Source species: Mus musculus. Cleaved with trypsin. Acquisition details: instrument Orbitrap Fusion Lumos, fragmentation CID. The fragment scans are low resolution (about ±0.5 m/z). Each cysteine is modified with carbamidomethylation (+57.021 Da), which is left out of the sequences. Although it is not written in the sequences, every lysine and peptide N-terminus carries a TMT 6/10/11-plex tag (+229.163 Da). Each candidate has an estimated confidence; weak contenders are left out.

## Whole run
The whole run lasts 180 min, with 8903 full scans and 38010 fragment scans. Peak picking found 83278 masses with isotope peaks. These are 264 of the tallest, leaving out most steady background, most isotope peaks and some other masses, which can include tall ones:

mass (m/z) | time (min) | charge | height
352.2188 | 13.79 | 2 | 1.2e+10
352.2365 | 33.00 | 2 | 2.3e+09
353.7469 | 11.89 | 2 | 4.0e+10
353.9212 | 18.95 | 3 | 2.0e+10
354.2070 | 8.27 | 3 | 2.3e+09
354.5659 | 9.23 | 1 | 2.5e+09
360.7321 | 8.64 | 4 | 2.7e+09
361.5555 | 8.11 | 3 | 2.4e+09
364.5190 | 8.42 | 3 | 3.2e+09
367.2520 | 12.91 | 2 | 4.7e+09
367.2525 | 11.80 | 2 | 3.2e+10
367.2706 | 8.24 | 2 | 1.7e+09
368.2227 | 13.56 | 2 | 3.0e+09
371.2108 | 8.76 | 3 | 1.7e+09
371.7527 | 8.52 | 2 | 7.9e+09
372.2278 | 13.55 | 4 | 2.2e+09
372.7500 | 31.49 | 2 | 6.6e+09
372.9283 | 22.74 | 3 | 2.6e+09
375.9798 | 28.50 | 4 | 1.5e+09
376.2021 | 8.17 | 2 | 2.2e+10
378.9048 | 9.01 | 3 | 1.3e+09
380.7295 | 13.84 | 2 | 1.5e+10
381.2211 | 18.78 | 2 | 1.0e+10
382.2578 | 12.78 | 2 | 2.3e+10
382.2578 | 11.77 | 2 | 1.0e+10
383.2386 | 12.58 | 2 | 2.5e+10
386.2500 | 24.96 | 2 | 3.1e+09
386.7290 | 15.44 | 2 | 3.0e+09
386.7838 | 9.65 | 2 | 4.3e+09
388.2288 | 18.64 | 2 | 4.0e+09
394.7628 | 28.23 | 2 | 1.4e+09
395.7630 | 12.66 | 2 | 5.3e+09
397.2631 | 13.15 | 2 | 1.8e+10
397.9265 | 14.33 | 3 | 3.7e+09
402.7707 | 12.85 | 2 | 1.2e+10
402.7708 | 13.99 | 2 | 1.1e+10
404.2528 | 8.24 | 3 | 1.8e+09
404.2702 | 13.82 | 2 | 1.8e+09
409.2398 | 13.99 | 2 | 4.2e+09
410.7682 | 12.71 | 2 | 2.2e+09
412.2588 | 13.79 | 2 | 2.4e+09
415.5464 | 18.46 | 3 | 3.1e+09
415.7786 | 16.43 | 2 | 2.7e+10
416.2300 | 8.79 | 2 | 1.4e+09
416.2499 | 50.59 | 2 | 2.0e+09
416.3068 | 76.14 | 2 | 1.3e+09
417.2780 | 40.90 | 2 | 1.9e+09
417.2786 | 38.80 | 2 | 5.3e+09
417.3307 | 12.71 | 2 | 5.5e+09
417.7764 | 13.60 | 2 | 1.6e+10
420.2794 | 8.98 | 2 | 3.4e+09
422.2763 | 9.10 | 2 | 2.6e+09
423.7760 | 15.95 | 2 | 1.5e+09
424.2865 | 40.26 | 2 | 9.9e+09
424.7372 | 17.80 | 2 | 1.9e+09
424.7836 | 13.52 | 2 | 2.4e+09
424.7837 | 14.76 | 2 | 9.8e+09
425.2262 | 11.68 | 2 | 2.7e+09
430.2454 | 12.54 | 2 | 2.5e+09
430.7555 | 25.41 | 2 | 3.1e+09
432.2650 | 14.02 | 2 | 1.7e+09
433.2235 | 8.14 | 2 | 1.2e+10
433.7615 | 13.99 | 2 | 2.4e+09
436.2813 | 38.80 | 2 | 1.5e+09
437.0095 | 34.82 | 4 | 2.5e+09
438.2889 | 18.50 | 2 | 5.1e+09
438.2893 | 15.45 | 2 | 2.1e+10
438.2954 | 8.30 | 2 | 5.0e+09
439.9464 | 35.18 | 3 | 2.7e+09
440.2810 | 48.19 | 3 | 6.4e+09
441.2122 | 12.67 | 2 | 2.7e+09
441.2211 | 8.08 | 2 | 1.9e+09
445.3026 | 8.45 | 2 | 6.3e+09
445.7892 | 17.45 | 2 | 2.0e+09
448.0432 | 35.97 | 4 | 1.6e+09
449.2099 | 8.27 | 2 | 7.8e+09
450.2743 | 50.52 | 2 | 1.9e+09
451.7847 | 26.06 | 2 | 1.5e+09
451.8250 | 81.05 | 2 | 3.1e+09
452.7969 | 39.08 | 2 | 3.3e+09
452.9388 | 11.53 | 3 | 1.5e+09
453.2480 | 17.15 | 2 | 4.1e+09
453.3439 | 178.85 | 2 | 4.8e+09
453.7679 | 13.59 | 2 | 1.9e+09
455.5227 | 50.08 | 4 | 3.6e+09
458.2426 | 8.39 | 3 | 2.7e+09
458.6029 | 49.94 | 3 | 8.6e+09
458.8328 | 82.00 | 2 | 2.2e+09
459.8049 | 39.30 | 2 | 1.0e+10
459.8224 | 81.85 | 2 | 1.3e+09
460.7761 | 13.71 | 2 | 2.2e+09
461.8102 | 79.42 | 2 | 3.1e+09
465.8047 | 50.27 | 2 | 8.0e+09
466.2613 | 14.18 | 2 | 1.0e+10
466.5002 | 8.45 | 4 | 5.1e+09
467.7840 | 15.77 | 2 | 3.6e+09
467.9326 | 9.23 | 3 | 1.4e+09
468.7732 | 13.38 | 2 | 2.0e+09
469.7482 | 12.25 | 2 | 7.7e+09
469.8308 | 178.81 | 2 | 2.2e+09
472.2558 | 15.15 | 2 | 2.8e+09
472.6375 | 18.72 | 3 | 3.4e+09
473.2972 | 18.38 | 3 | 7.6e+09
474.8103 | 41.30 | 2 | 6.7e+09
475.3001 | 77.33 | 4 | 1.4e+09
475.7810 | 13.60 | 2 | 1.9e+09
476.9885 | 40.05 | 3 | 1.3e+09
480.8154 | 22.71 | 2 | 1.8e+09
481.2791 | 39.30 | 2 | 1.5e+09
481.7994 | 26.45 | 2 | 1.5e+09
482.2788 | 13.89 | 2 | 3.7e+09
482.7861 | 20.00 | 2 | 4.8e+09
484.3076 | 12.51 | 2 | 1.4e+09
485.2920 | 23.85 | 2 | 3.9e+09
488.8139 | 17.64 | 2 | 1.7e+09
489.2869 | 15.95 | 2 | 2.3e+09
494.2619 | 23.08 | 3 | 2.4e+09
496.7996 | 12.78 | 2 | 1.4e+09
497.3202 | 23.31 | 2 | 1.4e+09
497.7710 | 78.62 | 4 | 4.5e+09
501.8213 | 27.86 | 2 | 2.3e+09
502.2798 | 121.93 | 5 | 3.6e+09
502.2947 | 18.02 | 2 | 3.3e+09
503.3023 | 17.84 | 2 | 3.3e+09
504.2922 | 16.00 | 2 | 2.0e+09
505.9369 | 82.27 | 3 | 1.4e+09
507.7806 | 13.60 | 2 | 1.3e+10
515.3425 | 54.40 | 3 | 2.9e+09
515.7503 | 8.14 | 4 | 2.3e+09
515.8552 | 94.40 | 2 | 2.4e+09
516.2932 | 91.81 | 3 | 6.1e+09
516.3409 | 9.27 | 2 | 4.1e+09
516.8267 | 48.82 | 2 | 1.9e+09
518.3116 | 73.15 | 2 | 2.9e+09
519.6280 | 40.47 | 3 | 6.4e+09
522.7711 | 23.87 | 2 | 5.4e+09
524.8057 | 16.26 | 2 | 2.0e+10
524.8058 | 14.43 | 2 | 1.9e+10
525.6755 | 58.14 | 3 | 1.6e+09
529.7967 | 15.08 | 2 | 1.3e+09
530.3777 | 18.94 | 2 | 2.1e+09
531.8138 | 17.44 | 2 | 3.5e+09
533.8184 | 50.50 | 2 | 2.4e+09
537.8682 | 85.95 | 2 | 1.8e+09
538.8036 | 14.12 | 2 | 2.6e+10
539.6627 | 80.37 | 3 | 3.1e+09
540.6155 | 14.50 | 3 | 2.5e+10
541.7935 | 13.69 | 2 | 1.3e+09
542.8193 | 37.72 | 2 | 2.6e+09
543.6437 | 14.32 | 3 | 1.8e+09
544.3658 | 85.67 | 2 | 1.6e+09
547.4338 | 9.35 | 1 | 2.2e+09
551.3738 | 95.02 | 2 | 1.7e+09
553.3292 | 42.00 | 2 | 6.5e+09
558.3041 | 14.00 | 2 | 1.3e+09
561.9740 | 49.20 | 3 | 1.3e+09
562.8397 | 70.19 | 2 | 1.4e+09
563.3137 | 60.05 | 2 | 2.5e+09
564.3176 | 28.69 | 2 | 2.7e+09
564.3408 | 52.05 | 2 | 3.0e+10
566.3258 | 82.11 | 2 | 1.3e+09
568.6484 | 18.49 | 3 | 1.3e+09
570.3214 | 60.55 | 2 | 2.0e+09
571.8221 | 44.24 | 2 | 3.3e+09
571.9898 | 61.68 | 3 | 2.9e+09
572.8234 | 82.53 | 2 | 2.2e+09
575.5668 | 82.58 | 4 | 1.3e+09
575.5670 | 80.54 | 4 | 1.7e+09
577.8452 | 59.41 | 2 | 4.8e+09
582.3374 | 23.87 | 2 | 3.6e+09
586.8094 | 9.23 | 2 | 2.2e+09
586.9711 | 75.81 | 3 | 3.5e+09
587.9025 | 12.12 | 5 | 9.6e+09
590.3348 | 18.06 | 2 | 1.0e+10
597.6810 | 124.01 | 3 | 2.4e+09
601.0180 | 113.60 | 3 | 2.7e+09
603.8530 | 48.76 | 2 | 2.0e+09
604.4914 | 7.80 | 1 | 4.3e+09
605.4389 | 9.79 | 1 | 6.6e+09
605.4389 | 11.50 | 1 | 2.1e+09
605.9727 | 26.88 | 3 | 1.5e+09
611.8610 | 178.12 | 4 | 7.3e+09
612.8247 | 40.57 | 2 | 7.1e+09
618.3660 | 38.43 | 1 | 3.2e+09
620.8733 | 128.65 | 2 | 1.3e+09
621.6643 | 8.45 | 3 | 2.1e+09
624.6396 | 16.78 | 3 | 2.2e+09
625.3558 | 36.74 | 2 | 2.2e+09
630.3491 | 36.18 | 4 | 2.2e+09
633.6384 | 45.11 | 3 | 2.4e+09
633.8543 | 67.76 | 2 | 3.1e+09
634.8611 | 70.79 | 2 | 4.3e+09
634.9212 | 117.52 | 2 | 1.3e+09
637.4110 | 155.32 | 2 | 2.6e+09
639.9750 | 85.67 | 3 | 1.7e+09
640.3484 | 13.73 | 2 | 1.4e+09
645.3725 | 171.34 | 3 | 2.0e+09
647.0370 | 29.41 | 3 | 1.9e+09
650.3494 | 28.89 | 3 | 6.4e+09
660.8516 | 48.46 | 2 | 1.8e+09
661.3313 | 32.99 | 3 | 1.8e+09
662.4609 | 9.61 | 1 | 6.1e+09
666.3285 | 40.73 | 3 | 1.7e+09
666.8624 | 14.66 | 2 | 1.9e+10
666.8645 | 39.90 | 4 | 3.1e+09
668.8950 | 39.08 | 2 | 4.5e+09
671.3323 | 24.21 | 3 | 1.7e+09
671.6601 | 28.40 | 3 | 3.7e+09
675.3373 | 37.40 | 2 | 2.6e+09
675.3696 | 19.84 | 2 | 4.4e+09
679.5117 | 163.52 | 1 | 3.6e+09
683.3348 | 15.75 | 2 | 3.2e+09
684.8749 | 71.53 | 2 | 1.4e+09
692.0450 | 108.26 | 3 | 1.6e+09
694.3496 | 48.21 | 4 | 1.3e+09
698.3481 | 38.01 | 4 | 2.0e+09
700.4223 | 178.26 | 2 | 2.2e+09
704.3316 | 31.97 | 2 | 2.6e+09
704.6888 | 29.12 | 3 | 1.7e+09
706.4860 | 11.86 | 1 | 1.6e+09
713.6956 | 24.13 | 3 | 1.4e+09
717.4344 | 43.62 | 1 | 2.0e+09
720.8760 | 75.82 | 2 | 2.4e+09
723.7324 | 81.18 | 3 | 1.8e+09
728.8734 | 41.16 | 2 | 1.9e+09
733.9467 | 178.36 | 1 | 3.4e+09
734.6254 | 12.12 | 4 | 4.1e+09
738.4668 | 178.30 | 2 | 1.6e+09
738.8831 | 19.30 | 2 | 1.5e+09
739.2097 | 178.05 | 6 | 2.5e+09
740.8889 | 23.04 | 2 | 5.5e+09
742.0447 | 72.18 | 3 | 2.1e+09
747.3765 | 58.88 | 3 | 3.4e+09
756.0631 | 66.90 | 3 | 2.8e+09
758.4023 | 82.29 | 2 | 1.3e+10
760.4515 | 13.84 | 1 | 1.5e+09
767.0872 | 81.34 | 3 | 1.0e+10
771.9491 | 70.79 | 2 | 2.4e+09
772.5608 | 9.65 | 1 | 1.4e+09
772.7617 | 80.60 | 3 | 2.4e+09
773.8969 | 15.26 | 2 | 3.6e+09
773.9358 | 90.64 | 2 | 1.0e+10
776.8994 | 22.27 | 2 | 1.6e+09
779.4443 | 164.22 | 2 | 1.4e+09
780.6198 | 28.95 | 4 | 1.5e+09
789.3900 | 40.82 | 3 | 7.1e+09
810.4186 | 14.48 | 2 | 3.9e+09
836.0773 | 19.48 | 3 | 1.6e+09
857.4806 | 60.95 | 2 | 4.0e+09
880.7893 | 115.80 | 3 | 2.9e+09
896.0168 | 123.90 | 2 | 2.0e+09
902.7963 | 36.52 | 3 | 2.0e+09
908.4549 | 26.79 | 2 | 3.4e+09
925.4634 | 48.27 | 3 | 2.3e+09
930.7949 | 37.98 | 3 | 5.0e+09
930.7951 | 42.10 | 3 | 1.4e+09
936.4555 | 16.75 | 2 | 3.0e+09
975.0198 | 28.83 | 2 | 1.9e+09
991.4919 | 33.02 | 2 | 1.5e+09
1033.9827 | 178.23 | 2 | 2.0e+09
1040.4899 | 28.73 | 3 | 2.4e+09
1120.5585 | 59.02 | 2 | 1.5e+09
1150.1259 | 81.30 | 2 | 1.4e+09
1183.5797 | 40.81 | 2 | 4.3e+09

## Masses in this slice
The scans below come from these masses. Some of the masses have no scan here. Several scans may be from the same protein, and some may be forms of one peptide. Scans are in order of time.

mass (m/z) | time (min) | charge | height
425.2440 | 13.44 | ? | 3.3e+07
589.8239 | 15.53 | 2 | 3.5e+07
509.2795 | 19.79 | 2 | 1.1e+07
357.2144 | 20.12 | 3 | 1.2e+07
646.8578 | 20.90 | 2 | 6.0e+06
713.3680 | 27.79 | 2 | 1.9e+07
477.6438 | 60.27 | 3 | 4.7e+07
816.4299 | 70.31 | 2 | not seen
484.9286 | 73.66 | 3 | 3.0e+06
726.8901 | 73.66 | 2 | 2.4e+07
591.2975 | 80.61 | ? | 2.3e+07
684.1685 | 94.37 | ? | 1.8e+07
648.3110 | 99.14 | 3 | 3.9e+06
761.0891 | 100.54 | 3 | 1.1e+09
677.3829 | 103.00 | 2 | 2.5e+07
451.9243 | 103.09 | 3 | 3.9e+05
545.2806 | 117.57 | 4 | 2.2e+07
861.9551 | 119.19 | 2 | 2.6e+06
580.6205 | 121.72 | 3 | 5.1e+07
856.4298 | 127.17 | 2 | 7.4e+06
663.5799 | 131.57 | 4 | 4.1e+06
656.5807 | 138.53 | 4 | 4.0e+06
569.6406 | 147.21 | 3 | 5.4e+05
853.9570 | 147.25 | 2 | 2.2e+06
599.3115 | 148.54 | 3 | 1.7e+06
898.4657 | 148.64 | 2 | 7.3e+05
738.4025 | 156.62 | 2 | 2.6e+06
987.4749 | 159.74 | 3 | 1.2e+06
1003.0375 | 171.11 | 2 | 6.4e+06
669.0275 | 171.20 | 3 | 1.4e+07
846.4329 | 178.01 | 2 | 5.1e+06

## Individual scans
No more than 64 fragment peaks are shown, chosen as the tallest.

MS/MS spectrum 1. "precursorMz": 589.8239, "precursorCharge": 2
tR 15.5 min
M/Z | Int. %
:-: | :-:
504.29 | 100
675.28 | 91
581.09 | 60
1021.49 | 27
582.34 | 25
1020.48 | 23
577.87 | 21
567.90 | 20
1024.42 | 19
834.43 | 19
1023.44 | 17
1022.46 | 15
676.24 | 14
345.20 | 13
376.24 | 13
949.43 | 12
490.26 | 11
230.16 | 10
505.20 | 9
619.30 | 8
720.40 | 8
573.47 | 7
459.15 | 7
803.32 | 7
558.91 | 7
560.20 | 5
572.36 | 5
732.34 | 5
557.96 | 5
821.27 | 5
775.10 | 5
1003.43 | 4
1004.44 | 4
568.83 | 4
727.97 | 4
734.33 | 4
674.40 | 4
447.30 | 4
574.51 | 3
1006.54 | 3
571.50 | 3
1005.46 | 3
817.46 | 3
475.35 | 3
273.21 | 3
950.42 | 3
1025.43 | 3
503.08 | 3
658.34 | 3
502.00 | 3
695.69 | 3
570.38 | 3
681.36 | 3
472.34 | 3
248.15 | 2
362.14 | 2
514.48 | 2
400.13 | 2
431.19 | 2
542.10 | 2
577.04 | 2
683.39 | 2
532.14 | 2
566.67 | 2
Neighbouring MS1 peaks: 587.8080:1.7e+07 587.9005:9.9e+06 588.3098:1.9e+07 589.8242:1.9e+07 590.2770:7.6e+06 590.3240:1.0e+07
Potential peptides: {"DNTDGAK": 0.99}
From: Laminin subunit gamma-1 (Lamc1, P02468)
Fragment assignments:
  345.20 b1
  376.24 y1
  431.19 a2
  447.30 y2
  459.15 b2
  504.29 y3
  505.20 y3 M+1
  560.20 b3
  581.09 precursor-H2O²⁺
  619.30 y4
  658.34 b4-NH3
  675.28 b4
  676.24 b4 M+1
  720.40 y5
  732.34 b5
  803.32 b6
  817.46 y6-NH3
  834.43 y6

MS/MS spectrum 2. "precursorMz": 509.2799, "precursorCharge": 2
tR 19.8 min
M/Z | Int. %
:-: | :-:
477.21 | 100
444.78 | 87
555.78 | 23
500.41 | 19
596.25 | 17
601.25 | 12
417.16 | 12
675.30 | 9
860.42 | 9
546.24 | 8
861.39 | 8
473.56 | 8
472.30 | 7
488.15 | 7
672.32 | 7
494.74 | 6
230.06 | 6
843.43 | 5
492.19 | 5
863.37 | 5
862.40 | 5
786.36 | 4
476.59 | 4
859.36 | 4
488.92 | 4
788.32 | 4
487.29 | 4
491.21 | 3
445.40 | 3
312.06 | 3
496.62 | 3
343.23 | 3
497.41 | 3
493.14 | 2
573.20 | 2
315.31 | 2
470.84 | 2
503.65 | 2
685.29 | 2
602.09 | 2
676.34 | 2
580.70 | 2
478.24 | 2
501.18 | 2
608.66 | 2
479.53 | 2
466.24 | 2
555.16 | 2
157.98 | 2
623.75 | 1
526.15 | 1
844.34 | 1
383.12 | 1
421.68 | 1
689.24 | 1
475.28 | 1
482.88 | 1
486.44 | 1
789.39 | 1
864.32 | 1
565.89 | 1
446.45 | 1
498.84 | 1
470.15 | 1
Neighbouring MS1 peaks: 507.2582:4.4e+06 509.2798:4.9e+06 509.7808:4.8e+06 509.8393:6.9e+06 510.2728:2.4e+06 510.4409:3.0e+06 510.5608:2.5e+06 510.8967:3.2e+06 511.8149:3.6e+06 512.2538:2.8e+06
Potential peptides: {"IEEANGR": 0.99}
From: ATP-binding cassette sub-family F member 2 (Abcf2, Q99LE6)
Fragment assignments:
  315.31 a1
  343.23 b1
  417.16 y4
  472.30 b2
  500.41 precursor-H2O²⁺
  546.24 y5
  601.25 b3
  602.09 b3 M+1
  672.32 b4
  675.30 y6
  676.34 y6 M+1
  786.36 b5
  843.43 b6
  844.34 b6 M+1

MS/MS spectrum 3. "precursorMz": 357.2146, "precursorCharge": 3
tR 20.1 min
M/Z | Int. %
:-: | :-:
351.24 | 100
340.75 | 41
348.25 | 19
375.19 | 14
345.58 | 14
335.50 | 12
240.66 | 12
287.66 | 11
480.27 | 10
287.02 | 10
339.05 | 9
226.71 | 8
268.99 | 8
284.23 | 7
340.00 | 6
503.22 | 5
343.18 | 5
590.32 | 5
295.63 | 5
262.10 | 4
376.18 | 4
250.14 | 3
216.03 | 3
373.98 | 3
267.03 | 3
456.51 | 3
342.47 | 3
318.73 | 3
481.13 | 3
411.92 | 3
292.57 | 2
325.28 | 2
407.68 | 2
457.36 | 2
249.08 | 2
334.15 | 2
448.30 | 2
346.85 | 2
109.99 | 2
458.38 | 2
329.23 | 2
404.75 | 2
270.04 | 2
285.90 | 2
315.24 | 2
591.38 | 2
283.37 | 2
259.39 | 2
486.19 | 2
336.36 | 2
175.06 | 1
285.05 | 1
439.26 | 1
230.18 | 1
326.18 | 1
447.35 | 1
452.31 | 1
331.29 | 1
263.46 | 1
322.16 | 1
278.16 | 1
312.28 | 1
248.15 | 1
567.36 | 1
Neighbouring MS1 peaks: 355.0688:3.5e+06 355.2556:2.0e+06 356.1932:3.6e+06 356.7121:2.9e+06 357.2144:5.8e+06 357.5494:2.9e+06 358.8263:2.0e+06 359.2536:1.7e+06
Potential peptides: {"LHSQISR": 0.95, "LHSQLSR": 0.05}
Mass alone cannot separate the I and L versions.
From: Laminin subunit gamma-1 (Lamc1, P02468) (or a close relative)
Fragment assignments, taking the likeliest candidate:
  240.66 b2²⁺
  262.10 y2
  295.63 y5²⁺
  343.18 b1
  348.25 b4²⁺
  351.24 precursor-H2O³⁺
  375.19 y3
  376.18 y3 M+1
  448.30 b6²⁺
  480.27 b2
  481.13 b2 M+1
  503.22 y4
  590.32 y5
  591.38 y5 M+1

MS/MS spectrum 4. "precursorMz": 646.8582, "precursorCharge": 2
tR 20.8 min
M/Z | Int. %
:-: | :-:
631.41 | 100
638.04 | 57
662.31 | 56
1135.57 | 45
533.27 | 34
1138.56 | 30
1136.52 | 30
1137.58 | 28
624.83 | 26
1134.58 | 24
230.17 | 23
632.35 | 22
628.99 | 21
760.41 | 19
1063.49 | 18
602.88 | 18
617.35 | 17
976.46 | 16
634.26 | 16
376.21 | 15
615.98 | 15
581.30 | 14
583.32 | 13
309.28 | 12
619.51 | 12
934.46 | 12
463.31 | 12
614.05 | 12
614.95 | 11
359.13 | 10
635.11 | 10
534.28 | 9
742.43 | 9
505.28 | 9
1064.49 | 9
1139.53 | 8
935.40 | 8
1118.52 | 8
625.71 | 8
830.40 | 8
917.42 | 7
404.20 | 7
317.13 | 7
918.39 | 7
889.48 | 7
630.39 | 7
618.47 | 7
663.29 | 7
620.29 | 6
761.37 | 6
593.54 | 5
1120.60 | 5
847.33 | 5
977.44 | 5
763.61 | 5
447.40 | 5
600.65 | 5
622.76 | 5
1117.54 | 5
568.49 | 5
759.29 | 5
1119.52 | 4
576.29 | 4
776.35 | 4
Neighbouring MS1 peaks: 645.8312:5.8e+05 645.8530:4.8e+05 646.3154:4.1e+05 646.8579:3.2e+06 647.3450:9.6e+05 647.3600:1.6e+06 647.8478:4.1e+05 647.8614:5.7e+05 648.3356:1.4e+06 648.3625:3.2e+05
Potential peptides: {"SSEEPASK": 0.99}
From: Zinc finger protein 512B (Zfp512b, B7ZCR6)
Fragment assignments:
  317.13 b1
  376.21 y1 or a2
  404.20 b2
  463.31 y2
  505.28 a3
  533.27 b3
  534.28 y3
  631.41 y4
  632.35 y4 M+1
  634.26 a4
  638.04 precursor-H2O²⁺
  662.31 b4
  663.29 b4 M+1
  742.43 y5-H2O
  759.29 b5
  760.41 y5
  761.37 y5 M+1
  830.40 b6
  917.42 b7
  976.46 y7
  977.44 y7 M+1

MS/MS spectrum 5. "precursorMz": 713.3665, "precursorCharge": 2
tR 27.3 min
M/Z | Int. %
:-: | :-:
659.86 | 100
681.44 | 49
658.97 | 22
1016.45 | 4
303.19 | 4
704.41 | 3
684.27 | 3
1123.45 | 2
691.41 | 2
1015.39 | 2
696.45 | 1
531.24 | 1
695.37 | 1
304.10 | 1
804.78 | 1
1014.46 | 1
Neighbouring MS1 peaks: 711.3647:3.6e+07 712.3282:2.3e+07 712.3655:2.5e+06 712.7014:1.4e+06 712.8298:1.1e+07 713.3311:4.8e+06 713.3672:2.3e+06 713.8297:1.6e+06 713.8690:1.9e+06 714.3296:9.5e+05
Potential peptides: {"M[+15.9949]ENDESVK": 0.60}
From: Myelin expression factor 2 (Myef2, Q8C854), if the peptide is right
Fragment assignments:
  704.41 precursor-H2O²⁺

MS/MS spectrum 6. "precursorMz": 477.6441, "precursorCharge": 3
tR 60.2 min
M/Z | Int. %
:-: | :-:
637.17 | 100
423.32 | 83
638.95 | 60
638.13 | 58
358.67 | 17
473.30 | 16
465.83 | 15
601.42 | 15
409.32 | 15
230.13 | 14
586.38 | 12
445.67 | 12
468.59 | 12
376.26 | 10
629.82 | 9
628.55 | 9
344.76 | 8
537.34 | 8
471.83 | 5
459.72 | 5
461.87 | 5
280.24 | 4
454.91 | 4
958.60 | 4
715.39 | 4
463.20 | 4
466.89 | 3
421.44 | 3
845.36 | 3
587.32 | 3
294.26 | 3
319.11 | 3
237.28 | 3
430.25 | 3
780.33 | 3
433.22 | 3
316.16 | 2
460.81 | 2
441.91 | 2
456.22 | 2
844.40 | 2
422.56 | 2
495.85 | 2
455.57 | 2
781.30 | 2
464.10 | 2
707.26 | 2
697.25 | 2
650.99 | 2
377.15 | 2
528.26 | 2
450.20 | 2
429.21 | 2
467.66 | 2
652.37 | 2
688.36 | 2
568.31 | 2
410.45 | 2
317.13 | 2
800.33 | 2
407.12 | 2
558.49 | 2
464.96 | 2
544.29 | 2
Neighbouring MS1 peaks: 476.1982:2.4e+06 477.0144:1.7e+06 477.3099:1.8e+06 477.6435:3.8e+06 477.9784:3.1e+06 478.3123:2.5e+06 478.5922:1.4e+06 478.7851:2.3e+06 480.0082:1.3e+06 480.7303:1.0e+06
Potential peptides: {"SRIERALK": 0.95}
From: Coiled-coil and C2 domain containing 2B (Cc2d2b, A0A286YDU8)
Fragment assignments:
  237.28 b2²⁺
  358.67 y4²⁺ or b4²⁺
  376.26 y1
  377.15 y1 M+1
  423.32 y5²⁺
  456.22 b2-NH3
  473.30 b2
  586.38 b3
  587.32 b3 M+1
  715.39 b4
  958.60 y6

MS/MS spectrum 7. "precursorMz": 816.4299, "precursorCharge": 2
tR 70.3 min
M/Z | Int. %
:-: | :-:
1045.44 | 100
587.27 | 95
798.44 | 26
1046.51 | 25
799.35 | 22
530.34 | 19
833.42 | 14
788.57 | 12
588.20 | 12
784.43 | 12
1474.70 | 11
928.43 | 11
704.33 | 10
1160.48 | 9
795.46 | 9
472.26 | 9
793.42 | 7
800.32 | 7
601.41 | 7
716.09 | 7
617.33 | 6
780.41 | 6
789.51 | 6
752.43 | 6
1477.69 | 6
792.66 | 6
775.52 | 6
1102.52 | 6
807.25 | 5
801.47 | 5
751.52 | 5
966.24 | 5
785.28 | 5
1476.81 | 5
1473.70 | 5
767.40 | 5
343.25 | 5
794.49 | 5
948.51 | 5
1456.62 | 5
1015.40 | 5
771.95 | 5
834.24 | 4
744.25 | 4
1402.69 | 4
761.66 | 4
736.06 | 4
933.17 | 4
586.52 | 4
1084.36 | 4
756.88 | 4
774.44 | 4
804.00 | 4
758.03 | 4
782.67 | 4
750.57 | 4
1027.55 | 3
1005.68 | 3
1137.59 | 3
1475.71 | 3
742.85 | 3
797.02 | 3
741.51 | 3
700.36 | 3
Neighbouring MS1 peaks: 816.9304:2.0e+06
Potential peptides: {"LEDPDESSPGK": 0.99}
From: Raftlin-2 (Rftn2, Q8CHX7)
Fragment assignments:
  343.25 b1
  472.26 b2
  530.34 y3
  587.27 b3
  588.20 b3 M+1
  617.33 y4
  704.33 y5
  833.42 y6
  834.24 y6 M+1
  928.43 b6
  948.51 y7
  1015.40 b7
  1027.55 y8-H2O
  1045.44 y8
  1046.51 y8 M+1
  1084.36 b8-H2O
  1102.52 b8
  1160.48 y9

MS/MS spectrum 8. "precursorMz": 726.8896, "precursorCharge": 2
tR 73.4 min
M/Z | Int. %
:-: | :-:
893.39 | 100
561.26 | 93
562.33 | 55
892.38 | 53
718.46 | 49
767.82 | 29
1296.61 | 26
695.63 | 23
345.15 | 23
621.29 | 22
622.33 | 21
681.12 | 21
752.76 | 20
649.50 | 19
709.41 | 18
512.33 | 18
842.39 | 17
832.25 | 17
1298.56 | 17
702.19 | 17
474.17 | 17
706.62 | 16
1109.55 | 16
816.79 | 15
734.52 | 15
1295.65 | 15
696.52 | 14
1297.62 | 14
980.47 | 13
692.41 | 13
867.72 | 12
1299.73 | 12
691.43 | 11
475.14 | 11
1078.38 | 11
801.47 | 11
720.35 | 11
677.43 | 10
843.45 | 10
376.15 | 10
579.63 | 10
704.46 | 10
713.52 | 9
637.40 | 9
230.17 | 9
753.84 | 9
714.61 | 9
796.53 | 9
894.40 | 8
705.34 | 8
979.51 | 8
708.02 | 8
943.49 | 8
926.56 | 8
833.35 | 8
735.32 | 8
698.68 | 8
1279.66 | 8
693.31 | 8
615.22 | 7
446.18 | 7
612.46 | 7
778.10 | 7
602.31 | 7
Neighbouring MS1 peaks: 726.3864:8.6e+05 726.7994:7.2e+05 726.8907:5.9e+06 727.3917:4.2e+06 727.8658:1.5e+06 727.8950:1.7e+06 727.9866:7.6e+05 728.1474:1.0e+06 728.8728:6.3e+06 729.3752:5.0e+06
Potential peptides: {"DEFVGDGQK": 0.95}
From: MAGUK p55 subfamily member 4 (Mpp4, Q6P7F1)
Fragment assignments:
  345.15 b1
  376.15 y1
  446.18 a2
  474.17 b2
  561.26 y3
  621.29 b3
  720.35 b4
  892.38 b6
  979.51 y7

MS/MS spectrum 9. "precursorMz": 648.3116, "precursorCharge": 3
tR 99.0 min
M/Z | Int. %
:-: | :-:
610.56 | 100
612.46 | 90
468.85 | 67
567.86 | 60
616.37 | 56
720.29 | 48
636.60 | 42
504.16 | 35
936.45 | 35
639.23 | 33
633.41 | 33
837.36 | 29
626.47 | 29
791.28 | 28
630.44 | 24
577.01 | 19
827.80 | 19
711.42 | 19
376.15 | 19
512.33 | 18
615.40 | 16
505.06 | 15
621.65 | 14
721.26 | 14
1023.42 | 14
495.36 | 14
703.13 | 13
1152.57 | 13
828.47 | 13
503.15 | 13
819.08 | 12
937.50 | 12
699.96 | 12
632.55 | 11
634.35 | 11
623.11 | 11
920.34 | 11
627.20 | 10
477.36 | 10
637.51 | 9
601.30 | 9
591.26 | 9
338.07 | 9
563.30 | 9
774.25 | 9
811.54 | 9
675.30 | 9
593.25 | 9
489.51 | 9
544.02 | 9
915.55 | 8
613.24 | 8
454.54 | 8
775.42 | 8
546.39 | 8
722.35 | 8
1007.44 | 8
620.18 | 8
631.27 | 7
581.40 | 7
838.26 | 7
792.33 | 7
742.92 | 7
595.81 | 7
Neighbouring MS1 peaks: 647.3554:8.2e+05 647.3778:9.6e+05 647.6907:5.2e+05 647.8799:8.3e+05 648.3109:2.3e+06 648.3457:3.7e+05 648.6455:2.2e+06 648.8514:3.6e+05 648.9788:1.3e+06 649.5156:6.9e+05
Potential peptides: {"YSLEDVSEASEQSNR": 0.99}
From: U5 small nuclear ribonucleoprotein TSSC4 (Tssc4, Q9JHE7)
Fragment assignments:
  376.15 y3
  468.85 b6²⁺
  495.36 y9-H2O²⁺
  504.16 y4
  505.06 y4 M+1
  512.33 b7²⁺
  567.86 b8-H2O²⁺
  577.01 b8²⁺
  593.25 b3
  612.46 b9²⁺
  633.41 y5
  634.35 y5 M+1
  711.42 b11-H2O²⁺
  720.29 y6
  721.26 y6 M+1
  774.25 y7-NH3
  791.28 y7
  792.33 y7 M+1
  819.08 b13-H2O²⁺
  827.80 b13²⁺
  837.36 b5
  838.26 b5 M+1
  920.34 y8
  936.45 b6
  937.50 b6 M+1
  1007.44 y9
  1023.42 b7
  1152.57 b8

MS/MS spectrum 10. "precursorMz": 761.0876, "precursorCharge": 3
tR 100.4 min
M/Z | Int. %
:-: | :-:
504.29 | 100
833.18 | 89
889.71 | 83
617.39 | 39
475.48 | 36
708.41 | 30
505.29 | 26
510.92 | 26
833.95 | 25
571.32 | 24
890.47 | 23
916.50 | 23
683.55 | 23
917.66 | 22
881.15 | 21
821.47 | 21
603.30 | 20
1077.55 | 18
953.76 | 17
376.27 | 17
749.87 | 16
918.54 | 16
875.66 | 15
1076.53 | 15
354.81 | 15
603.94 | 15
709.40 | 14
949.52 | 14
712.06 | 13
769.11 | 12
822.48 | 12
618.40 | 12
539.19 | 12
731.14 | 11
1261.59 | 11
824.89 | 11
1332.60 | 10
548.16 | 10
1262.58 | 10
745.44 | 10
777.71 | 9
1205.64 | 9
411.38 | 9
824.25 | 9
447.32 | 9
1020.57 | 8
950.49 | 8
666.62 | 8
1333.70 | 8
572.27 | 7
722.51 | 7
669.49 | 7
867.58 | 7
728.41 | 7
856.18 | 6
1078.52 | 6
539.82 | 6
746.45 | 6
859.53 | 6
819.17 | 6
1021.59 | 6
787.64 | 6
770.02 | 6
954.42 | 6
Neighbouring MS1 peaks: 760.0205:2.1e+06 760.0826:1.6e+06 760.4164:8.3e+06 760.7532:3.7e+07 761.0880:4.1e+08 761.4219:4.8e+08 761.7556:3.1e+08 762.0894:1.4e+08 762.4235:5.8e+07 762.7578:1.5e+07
Potential peptides: {"EIVHIQAGQCGNQIGAK": 0.50, "EIVHLQAGQCGNQIGAK": 0.50}
Mass alone cannot separate the I and L versions.
From: Tubulin beta-3 chain (Tubb3, Q9ERD7) (or a close relative)
Fragment assignments, taking the likeliest candidate:
  354.81 b4²⁺
  376.27 y1
  411.38 b5²⁺
  447.32 y2
  475.48 b6²⁺
  504.29 y3
  505.29 y3 M+1
  510.92 b7²⁺
  539.19 b8²⁺ or y8²⁺
  571.32 b3
  572.27 b3 M+1
  603.30 b9²⁺ or y9²⁺
  617.39 y4
  618.40 y4 M+1
  683.55 b10²⁺
  708.41 b4
  709.40 b4 M+1
  712.06 b11²⁺
  728.41 y5-NH3
  731.14 y12²⁺
  745.44 y5
  769.11 b12²⁺
  787.64 y13²⁺
  821.47 b5
  822.48 b5 M+1
  833.18 b13²⁺
  856.18 y14²⁺
  859.53 y6
  889.71 b14²⁺
  916.50 y7
  949.52 b6
  950.49 b6 M+1
  953.76 b16²⁺ or y16-NH3²⁺
  1020.57 b7
  1021.59 b7 M+1
  1076.53 y8
  1077.55 b8
  1078.52 b8 M+1
  1205.64 b9
  1261.59 y10
  1262.58 y10 M+1
  1332.60 y11
  1333.70 y11 M+1

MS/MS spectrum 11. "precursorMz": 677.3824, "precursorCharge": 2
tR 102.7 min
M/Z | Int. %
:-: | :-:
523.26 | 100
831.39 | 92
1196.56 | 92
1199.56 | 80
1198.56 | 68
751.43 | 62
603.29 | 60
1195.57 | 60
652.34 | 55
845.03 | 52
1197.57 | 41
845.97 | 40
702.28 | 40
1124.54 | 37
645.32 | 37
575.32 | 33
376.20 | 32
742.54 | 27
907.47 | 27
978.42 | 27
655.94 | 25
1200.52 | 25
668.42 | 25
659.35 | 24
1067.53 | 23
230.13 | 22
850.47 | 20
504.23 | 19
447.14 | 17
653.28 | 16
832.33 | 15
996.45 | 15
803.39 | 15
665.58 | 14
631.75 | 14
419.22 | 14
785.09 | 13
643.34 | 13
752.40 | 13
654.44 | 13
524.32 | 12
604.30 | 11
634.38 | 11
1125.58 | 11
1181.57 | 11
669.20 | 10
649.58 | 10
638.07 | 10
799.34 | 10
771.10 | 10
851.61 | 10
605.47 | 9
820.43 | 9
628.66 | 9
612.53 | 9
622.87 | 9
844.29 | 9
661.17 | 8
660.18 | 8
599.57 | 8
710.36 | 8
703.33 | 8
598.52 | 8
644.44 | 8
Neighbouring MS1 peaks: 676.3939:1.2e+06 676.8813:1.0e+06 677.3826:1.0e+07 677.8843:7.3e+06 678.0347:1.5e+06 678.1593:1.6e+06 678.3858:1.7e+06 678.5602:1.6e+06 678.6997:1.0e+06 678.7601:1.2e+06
Potential peptides: {"GCGVVEFK": 0.99}
From: Myelin expression factor 2 (Myef2, Q8C854)
Fragment assignments:
  376.20 y1
  419.22 a2
  447.14 b2
  504.23 b3
  523.26 y2
  524.32 y2 M+1
  603.29 b4
  604.30 b4 M+1
  652.34 y3
  653.28 y3 M+1
  668.42 precursor-H2O²⁺
  702.28 b5
  703.33 b5 M+1
  751.43 y4
  752.40 y4 M+1
  803.39 a6
  831.39 b6
  832.33 b6 M+1
  850.47 y5
  851.61 y5 M+1
  907.47 y6
  978.42 b7
  1067.53 y7

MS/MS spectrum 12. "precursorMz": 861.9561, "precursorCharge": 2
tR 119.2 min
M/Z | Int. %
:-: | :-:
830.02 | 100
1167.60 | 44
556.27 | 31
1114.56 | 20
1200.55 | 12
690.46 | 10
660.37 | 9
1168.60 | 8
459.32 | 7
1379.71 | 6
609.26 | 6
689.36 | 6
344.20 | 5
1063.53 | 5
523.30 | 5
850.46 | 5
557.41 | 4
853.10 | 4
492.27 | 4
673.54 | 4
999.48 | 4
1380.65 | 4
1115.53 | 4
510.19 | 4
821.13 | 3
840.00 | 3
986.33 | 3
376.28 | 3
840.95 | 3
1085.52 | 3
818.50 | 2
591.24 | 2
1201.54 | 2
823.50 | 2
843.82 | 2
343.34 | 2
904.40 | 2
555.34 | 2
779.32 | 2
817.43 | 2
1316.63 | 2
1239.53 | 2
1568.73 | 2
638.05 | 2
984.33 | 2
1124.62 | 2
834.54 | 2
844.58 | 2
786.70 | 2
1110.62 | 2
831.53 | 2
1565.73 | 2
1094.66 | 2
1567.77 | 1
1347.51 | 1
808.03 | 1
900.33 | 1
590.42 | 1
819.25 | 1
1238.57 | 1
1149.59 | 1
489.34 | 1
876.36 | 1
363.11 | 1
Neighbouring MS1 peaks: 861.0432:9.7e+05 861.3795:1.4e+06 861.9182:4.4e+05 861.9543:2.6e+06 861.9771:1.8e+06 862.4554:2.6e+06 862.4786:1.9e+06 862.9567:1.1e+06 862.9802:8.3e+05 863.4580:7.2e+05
Potential peptides: {"ITTDYYVDM[+15.9949]K": 0.90}
From: MAGUK p55 subfamily member 4 (Mpp4, Q6P7F1)
Fragment assignments:
  376.28 y1
  523.30 y2
  660.37 b4
  823.50 b5
  853.10 precursor-H2O²⁺
  1063.53 y6
  1085.52 b7
  1200.55 b8
  1201.54 b8 M+1

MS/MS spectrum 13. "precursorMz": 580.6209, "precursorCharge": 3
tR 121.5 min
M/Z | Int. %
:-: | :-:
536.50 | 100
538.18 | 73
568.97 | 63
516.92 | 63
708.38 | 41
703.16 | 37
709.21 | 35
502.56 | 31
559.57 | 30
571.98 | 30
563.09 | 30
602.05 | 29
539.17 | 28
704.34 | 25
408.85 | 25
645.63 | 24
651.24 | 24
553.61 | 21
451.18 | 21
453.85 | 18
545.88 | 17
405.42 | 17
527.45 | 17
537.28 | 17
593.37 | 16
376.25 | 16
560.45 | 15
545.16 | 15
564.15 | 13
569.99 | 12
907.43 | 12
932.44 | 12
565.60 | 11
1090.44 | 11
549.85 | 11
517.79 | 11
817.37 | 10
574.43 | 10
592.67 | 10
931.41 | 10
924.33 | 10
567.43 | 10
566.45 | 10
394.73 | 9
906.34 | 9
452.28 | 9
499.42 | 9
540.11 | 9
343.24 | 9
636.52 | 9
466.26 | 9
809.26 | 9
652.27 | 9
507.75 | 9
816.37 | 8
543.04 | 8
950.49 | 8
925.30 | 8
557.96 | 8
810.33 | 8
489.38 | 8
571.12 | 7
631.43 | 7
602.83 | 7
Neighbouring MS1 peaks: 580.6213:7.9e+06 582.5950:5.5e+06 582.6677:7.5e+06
Potential peptides: no peptide assigned

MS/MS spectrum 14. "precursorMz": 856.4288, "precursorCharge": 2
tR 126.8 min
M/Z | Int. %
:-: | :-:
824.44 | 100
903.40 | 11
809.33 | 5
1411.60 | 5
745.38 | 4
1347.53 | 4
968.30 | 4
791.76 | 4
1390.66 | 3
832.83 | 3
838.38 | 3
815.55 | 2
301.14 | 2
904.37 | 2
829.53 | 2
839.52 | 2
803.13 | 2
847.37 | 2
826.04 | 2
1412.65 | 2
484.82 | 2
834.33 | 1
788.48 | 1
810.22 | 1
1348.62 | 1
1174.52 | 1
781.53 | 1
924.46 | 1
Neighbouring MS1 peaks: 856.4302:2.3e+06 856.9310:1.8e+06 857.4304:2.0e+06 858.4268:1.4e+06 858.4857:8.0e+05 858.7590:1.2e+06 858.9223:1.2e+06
Potential peptides: {"APSW[+3.9949]IDTGLSEM[+15.9949]R": 0.85}
From: Alpha-crystallin B chain (Cryab, P23927)
Fragment assignments:
  301.14 b1
  809.33 y7
  810.22 y7 M+1
  903.40 b6
  904.37 b6 M+1
  1390.66 b11
  1411.60 y12
  1412.65 y12 M+1

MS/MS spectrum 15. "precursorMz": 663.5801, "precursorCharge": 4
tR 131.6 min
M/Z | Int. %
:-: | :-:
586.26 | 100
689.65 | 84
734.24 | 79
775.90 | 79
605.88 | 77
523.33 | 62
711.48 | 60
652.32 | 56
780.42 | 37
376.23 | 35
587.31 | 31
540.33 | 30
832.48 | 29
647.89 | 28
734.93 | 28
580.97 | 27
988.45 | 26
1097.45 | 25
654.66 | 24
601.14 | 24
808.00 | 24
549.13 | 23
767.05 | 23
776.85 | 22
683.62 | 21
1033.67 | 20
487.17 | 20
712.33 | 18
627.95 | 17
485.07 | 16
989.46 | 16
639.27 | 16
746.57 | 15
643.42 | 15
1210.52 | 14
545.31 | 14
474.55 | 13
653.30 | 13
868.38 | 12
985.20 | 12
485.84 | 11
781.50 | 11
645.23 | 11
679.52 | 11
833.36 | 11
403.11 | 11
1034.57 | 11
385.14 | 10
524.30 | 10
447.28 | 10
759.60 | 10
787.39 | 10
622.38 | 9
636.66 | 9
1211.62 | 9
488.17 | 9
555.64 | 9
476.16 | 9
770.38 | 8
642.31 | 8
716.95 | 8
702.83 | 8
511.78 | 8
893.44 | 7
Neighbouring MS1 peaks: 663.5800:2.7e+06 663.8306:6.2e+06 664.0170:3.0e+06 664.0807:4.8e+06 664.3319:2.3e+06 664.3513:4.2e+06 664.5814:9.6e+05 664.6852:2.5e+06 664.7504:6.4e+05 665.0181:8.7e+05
Potential peptides: {"QEVPSW[+31.9898]LENM[+15.9949]AFEHHYK": 0.90}
From: ATP-dependent RNA helicase DDX3X (Ddx3x, Q62167) (or a close relative)
Fragment assignments:
  376.23 y1
  487.17 b2
  511.78 y10-H2O³⁺
  545.31 y6²⁺
  580.97 y7²⁺
  586.26 b3
  587.31 b3 M+1
  654.66 y8²⁺
  689.65 y14³⁺
  711.48 y9²⁺
  746.57 b10²⁺
  770.38 b5
  775.90 y10²⁺
  832.48 y11²⁺
  985.20 y13²⁺
  988.45 b6 or b14²⁺
  1033.67 y14²⁺

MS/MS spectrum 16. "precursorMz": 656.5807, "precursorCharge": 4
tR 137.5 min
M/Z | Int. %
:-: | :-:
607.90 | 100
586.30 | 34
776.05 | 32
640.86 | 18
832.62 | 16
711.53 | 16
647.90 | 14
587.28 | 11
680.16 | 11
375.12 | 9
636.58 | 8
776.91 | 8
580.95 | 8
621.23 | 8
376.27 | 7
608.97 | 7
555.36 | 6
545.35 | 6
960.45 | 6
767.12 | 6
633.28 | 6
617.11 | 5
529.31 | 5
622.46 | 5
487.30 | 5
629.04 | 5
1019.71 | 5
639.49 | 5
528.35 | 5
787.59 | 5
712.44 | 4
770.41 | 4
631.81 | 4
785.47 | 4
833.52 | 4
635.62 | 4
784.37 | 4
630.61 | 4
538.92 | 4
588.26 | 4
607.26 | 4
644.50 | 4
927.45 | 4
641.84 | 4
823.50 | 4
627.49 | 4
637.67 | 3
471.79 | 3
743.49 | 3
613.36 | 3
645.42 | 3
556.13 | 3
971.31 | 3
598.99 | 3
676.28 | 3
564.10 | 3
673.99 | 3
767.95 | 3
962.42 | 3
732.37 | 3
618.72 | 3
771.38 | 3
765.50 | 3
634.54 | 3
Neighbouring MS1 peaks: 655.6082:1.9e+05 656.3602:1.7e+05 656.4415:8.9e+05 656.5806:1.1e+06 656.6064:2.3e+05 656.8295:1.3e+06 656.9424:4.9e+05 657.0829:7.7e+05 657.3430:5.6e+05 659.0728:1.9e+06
Compared with scan 15, the neutral mass is about 28.00 Da lighter. Shared peaks include that scan's b2, b3, b5, y9²⁺ and y10²⁺. Moved by the same mass, divided by the ion's charge: that scan's y14³⁺ to 680.16.
Potential peptides: {"QEVPSW[+3.9949]LENM[+15.9949]AFEHHYK": 0.90}
From: ATP-dependent RNA helicase DDX3X (Ddx3x, Q62167) (or a close relative)
Fragment assignments:
  487.30 b2
  586.30 b3
  587.28 b3 M+1
  647.90 y13³⁺
  680.16 y14³⁺
  711.53 y9²⁺
  770.41 b5
  776.05 y10²⁺
  832.62 y11²⁺ or b12-H2O²⁺
  960.45 b6

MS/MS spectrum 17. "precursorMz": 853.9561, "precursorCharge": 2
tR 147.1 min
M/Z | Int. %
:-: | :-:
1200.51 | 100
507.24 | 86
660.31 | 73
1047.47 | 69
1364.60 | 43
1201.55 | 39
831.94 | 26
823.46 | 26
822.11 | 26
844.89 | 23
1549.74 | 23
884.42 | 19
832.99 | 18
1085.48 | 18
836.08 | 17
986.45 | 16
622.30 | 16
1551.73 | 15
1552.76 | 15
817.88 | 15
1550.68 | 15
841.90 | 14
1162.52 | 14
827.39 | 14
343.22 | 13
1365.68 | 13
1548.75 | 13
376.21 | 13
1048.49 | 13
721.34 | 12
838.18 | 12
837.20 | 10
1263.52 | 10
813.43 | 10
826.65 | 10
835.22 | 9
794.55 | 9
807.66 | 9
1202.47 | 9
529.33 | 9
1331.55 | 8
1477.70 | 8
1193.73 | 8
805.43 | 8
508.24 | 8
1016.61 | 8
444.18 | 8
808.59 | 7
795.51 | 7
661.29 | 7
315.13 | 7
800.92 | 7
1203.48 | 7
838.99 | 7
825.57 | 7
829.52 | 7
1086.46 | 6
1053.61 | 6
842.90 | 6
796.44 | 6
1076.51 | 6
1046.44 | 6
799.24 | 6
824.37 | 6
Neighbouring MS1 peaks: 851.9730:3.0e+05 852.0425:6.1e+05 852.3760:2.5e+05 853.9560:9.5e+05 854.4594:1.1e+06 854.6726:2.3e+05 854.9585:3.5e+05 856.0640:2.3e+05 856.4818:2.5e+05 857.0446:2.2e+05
Relative to scan 12, this peptide measures about 16.00 Da lighter. Recurring here: scan 12's b4, b5, b7, b8 and y1. Moved by the same mass: scan 12's y2 to 507.24, y6 to 1047.47.
Potential peptides: {"ITTDYYVDMK": 0.99}
From: MAGUK p55 subfamily member 4 (Mpp4, Q6P7F1)
Fragment assignments:
  315.13 a1
  343.22 b1
  376.21 y1
  444.18 b2
  507.24 y2
  508.24 y2 M+1
  622.30 y3
  660.31 b4
  661.29 b4 M+1
  721.34 y4
  805.43 b5-H2O
  823.46 b5
  824.37 b5 M+1
  844.89 precursor-H2O²⁺
  884.42 y5
  986.45 b6
  1047.47 y6
  1048.49 y6 M+1
  1085.48 b7
  1086.46 b7 M+1
  1162.52 y7
  1200.51 b8
  1201.55 b8 M+1
  1263.52 y8
  1331.55 b9
  1364.60 y9
  1365.68 y9 M+1

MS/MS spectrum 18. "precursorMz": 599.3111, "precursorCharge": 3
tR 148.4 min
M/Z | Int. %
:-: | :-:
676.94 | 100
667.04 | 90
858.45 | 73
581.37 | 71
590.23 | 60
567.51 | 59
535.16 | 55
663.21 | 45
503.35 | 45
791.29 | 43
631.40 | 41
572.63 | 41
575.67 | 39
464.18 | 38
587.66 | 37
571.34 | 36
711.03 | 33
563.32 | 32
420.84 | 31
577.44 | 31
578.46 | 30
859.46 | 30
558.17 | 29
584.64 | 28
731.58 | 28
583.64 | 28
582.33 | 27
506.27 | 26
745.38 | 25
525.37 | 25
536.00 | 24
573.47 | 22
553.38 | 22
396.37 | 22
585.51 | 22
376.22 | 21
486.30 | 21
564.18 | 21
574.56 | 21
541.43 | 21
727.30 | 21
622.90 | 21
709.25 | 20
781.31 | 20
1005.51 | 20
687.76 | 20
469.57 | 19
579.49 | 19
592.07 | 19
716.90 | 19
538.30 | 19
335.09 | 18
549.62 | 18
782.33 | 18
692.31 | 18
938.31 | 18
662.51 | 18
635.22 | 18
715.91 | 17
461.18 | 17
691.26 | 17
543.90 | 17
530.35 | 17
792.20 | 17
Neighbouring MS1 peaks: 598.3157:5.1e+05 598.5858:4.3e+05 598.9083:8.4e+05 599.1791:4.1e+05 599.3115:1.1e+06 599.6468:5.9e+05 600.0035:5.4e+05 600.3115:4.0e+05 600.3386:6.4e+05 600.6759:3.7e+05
Potential peptides: {"IVESSLFQQAECR": 0.99}
From: Dedicator of cytokinesis protein 5 (Dock5, B2RY04)
Fragment assignments:
  335.09 y2
  396.37 y6²⁺
  420.84 b6-H2O²⁺
  464.18 y3
  469.57 y7²⁺
  503.35 b7²⁺
  535.16 y4
  536.00 y4 M+1
  567.51 b8²⁺
  571.34 b3
  631.40 b9²⁺
  663.21 y5
  667.04 b10²⁺
  727.30 y12²⁺ or b5-H2O
  731.58 b11²⁺
  745.38 b5
  791.29 y6
  792.20 y6 M+1
  858.45 b6
  859.46 b6 M+1
  938.31 y7
  1005.51 b7

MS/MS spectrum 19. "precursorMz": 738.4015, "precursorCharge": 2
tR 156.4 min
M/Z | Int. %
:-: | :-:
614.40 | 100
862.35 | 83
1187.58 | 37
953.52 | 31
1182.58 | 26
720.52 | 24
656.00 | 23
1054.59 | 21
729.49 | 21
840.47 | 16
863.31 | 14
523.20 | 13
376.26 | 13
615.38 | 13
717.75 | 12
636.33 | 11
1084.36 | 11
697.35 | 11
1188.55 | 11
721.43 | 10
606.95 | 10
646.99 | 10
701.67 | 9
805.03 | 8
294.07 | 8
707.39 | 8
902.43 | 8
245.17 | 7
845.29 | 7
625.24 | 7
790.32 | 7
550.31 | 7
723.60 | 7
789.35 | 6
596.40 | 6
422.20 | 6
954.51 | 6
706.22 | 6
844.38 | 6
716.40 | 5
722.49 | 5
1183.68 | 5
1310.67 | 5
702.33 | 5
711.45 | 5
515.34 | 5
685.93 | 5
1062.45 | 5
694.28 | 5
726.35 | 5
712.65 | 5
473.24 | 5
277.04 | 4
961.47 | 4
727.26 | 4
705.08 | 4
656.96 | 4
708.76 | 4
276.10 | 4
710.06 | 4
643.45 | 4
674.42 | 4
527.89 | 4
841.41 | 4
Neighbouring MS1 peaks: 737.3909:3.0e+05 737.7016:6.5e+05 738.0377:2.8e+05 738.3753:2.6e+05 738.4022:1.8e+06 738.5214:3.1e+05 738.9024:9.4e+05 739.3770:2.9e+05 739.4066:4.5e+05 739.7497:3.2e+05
Potential peptides: {"ALTVPELTQQM[+15.9949]": 0.99}
From: Tubulin beta-3 chain (Tubb3, Q9ERD7) (or a close relative)
Fragment assignments:
  276.10 y2-H2O
  277.04 y2-NH3
  294.07 y2
  422.20 y3
  515.34 b3
  523.20 y4
  596.40 b4-H2O
  614.40 b4
  615.38 b4 M+1
  636.33 y5
  711.45 b5
  729.49 precursor-H2O²⁺
  840.47 b6
  841.41 b6 M+1
  844.38 y7-H2O
  845.29 y7-NH3
  862.35 y7
  863.31 y7 M+1
  953.52 b7
  954.51 b7 M+1
  961.47 y8
  1054.59 b8
  1062.45 y9
  1182.58 b9
  1183.68 b9 M+1
  1310.67 b10

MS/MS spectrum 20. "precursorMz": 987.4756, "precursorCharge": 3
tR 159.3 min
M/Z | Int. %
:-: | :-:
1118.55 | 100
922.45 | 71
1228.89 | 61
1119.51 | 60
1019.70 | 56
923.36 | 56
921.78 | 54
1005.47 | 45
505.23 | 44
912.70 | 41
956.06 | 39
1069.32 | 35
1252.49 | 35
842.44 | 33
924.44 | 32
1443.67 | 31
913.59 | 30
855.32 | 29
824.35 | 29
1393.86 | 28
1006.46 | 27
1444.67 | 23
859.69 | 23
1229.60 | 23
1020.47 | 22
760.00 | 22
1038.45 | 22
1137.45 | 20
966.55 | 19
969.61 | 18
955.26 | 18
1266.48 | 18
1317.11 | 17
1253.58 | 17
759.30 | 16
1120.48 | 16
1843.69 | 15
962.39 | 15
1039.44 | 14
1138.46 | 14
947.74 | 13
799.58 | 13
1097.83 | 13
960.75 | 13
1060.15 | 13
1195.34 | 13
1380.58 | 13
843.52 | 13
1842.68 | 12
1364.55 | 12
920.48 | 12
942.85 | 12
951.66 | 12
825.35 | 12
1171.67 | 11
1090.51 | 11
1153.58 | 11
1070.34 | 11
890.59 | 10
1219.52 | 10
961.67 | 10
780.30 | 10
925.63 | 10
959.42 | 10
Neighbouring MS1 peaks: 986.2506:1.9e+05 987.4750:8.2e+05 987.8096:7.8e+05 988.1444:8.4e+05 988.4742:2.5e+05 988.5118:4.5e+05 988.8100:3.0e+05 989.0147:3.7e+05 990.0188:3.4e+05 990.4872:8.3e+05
Potential peptides: {"VTPEGEYIPLDHQDVDVGFDGGTDR": 0.99}
From: ATP-sensitive inward rectifier potassium channel 14 (Kcnj14, Q8JZN3)
Fragment assignments:
  505.23 y5
  759.30 y14²⁺
  824.35 y8
  825.35 y8 M+1
  842.44 b6
  843.52 b6 M+1
  855.32 b13²⁺
  912.70 b14²⁺
  921.78 y17²⁺
  923.36 y9
  924.44 y9 M+1
  962.39 b15²⁺
  969.61 y18-H2O²⁺
  1005.47 b7
  1006.46 b7 M+1
  1019.70 b16²⁺
  1038.45 y10
  1039.44 y10 M+1
  1060.15 y19²⁺ or b17-H2O²⁺
  1069.32 b17²⁺
  1090.51 a8
  1097.83 b18²⁺
  1118.55 b8
  1119.51 b8 M+1
  1137.45 y11
  1138.46 y11 M+1
  1219.52 b20-H2O²⁺
  1228.89 b20²⁺
  1252.49 y12
  1253.58 y12 M+1
  1266.48 y23²⁺
  1380.58 y13
  1393.86 b24²⁺
  1443.67 b11
  1444.67 b11 M+1
  1842.68 y17
  1843.69 y17 M+1

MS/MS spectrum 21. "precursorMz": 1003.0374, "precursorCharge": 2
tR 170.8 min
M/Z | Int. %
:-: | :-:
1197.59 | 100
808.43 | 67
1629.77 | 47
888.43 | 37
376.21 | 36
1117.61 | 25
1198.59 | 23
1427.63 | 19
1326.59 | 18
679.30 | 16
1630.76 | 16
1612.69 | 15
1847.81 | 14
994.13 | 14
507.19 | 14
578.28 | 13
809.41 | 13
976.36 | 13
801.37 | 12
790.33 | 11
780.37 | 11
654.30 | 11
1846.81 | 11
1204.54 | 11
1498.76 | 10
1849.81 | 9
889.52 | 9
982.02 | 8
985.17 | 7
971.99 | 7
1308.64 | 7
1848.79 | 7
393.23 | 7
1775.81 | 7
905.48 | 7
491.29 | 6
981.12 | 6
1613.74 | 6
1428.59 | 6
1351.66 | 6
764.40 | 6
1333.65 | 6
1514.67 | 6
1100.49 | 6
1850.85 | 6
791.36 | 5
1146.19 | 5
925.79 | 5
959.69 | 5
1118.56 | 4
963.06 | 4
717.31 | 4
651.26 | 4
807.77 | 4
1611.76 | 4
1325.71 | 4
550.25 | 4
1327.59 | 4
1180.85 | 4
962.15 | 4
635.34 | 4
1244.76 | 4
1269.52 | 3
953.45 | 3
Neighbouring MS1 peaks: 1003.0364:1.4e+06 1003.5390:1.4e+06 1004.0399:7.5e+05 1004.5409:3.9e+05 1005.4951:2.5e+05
Potential peptides: {"YNATEPVISFYDK": 0.99}
From: Adenylate kinase isoenzyme 1 (Ak1, Q9R0Y5)
Fragment assignments:
  376.21 y1
  393.23 b1
  491.29 y2
  507.19 b2
  550.25 a3
  578.28 b3
  651.26 a4
  654.30 y3
  679.30 b4
  780.37 a5
  790.33 b5-H2O
  801.37 y4
  808.43 b5
  809.41 b5 M+1
  888.43 y5
  889.52 y5 M+1
  905.48 b6
  994.13 precursor-H2O²⁺
  1117.61 b8
  1118.56 b8 M+1
  1197.59 y8
  1198.59 y8 M+1
  1204.54 b9
  1308.64 y9-H2O
  1326.59 y9
  1327.59 y9 M+1
  1333.65 b10-H2O
  1351.66 b10
  1427.63 y10
  1428.59 y10 M+1
  1498.76 y11
  1514.67 b11
  1611.76 b12-H2O
  1612.69 y12 or b12-NH3
  1629.77 b12
  1630.76 b12 M+1

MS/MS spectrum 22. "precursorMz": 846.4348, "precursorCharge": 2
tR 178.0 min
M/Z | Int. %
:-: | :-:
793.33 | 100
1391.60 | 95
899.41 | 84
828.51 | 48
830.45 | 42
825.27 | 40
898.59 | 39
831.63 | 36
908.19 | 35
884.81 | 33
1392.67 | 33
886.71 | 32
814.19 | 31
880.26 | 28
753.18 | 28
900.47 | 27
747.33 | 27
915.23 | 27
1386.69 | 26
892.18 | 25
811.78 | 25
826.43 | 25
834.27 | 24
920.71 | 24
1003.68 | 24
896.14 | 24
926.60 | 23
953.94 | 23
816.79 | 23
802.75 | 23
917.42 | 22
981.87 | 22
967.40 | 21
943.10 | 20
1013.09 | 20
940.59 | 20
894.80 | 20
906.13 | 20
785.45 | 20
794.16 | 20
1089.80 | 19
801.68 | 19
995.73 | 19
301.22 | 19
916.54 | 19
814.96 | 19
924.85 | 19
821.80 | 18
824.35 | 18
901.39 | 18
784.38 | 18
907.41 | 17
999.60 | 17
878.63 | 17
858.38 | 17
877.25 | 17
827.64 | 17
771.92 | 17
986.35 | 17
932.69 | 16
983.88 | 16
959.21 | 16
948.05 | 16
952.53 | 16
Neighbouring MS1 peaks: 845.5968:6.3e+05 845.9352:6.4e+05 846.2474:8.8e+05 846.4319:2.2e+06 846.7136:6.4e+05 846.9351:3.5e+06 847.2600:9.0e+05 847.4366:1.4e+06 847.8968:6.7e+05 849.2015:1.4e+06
Potential peptides: {"APSWIDTGLSEMR": 0.90}
From: Alpha-crystallin B chain (Cryab, P23927)
Fragment assignments:
  301.22 b1
  784.38 b5
  793.33 y7
  794.16 y7 M+1
  899.41 b6
  900.47 b6 M+1
  908.19 y8
  1386.69 b11
  1391.60 y12
  1392.67 y12 M+1

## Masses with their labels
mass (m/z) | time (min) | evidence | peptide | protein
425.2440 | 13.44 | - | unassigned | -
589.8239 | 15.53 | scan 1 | DNTDGAK | Lamc1
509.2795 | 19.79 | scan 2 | IEEANGR | Abcf2
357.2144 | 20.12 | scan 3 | LHSQISR | Lamc1 (or a close relative)
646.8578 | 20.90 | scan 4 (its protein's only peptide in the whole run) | SSEEPASK | Zfp512b (rests on one peptide)
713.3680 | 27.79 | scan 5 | M[+15.9949]ENDESVK (uncertain) | Myef2, if the peptide is right
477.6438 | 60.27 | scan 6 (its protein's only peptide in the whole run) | SRIERALK | Cc2d2b (rests on one peptide)
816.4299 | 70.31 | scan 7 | LEDPDESSPGK | Rftn2
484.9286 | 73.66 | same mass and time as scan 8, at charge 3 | DEFVGDGQK | Mpp4
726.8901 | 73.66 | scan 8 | DEFVGDGQK | Mpp4
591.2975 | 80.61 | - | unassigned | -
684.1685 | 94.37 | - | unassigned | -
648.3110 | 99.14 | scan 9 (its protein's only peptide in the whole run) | YSLEDVSEASEQSNR | Tssc4 (rests on one peptide)
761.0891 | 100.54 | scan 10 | EIVHIQAGQCGNQIGAK (I or L uncertain) | Tubb3 (or a close relative)
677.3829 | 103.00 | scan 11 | GCGVVEFK | Myef2
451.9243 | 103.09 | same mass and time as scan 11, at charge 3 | GCGVVEFK | Myef2
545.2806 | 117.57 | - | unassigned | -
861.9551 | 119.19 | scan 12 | ITTDYYVDM[+15.9949]K | Mpp4
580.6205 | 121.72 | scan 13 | unassigned | -
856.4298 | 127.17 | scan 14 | APSW[+3.9949]IDTGLSEM[+15.9949]R | Cryab
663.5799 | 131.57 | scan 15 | QEVPSW[+31.9898]LENM[+15.9949]AFEHHYK | Ddx3x (or a close relative)
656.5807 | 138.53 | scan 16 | QEVPSW[+3.9949]LENM[+15.9949]AFEHHYK | Ddx3x (or a close relative)
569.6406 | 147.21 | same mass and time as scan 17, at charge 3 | ITTDYYVDMK | Mpp4
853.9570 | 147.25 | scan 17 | ITTDYYVDMK | Mpp4
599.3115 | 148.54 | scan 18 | IVESSLFQQAECR | Dock5
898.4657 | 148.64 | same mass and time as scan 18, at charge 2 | IVESSLFQQAECR | Dock5
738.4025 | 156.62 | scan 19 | ALTVPELTQQM[+15.9949] | Tubb3 (or a close relative)
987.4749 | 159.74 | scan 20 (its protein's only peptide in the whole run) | VTPEGEYIPLDHQDVDVGFDGGTDR | Kcnj14 (rests on one peptide)
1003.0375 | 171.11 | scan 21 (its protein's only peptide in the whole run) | YNATEPVISFYDK | Ak1 (rests on one peptide)
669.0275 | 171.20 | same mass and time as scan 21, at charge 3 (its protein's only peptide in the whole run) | YNATEPVISFYDK | Ak1 (rests on one peptide)
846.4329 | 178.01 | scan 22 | APSWIDTGLSEMR | Cryab

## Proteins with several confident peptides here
- Scans 1 and 3: 2 peptides of Laminin subunit gamma-1 (Lamc1, P02468). These scans cover residues 370-376 and 1108-1114 of its 1607 residues. 1 of the peptides could also come from a close relative.
- Scans 8, 12 and 17: 2 peptides of MAGUK p55 subfamily member 4 (Mpp4, Q6P7F1). These scans cover residues 364-372 and 561-570 of its 635 residues.
- Scans 10 and 19: 2 peptides of Tubulin beta-3 chain (Tubb3, Q9ERD7). These scans cover residues 3-19 and 283-293 of its 450 residues. Each could also come from a close relative.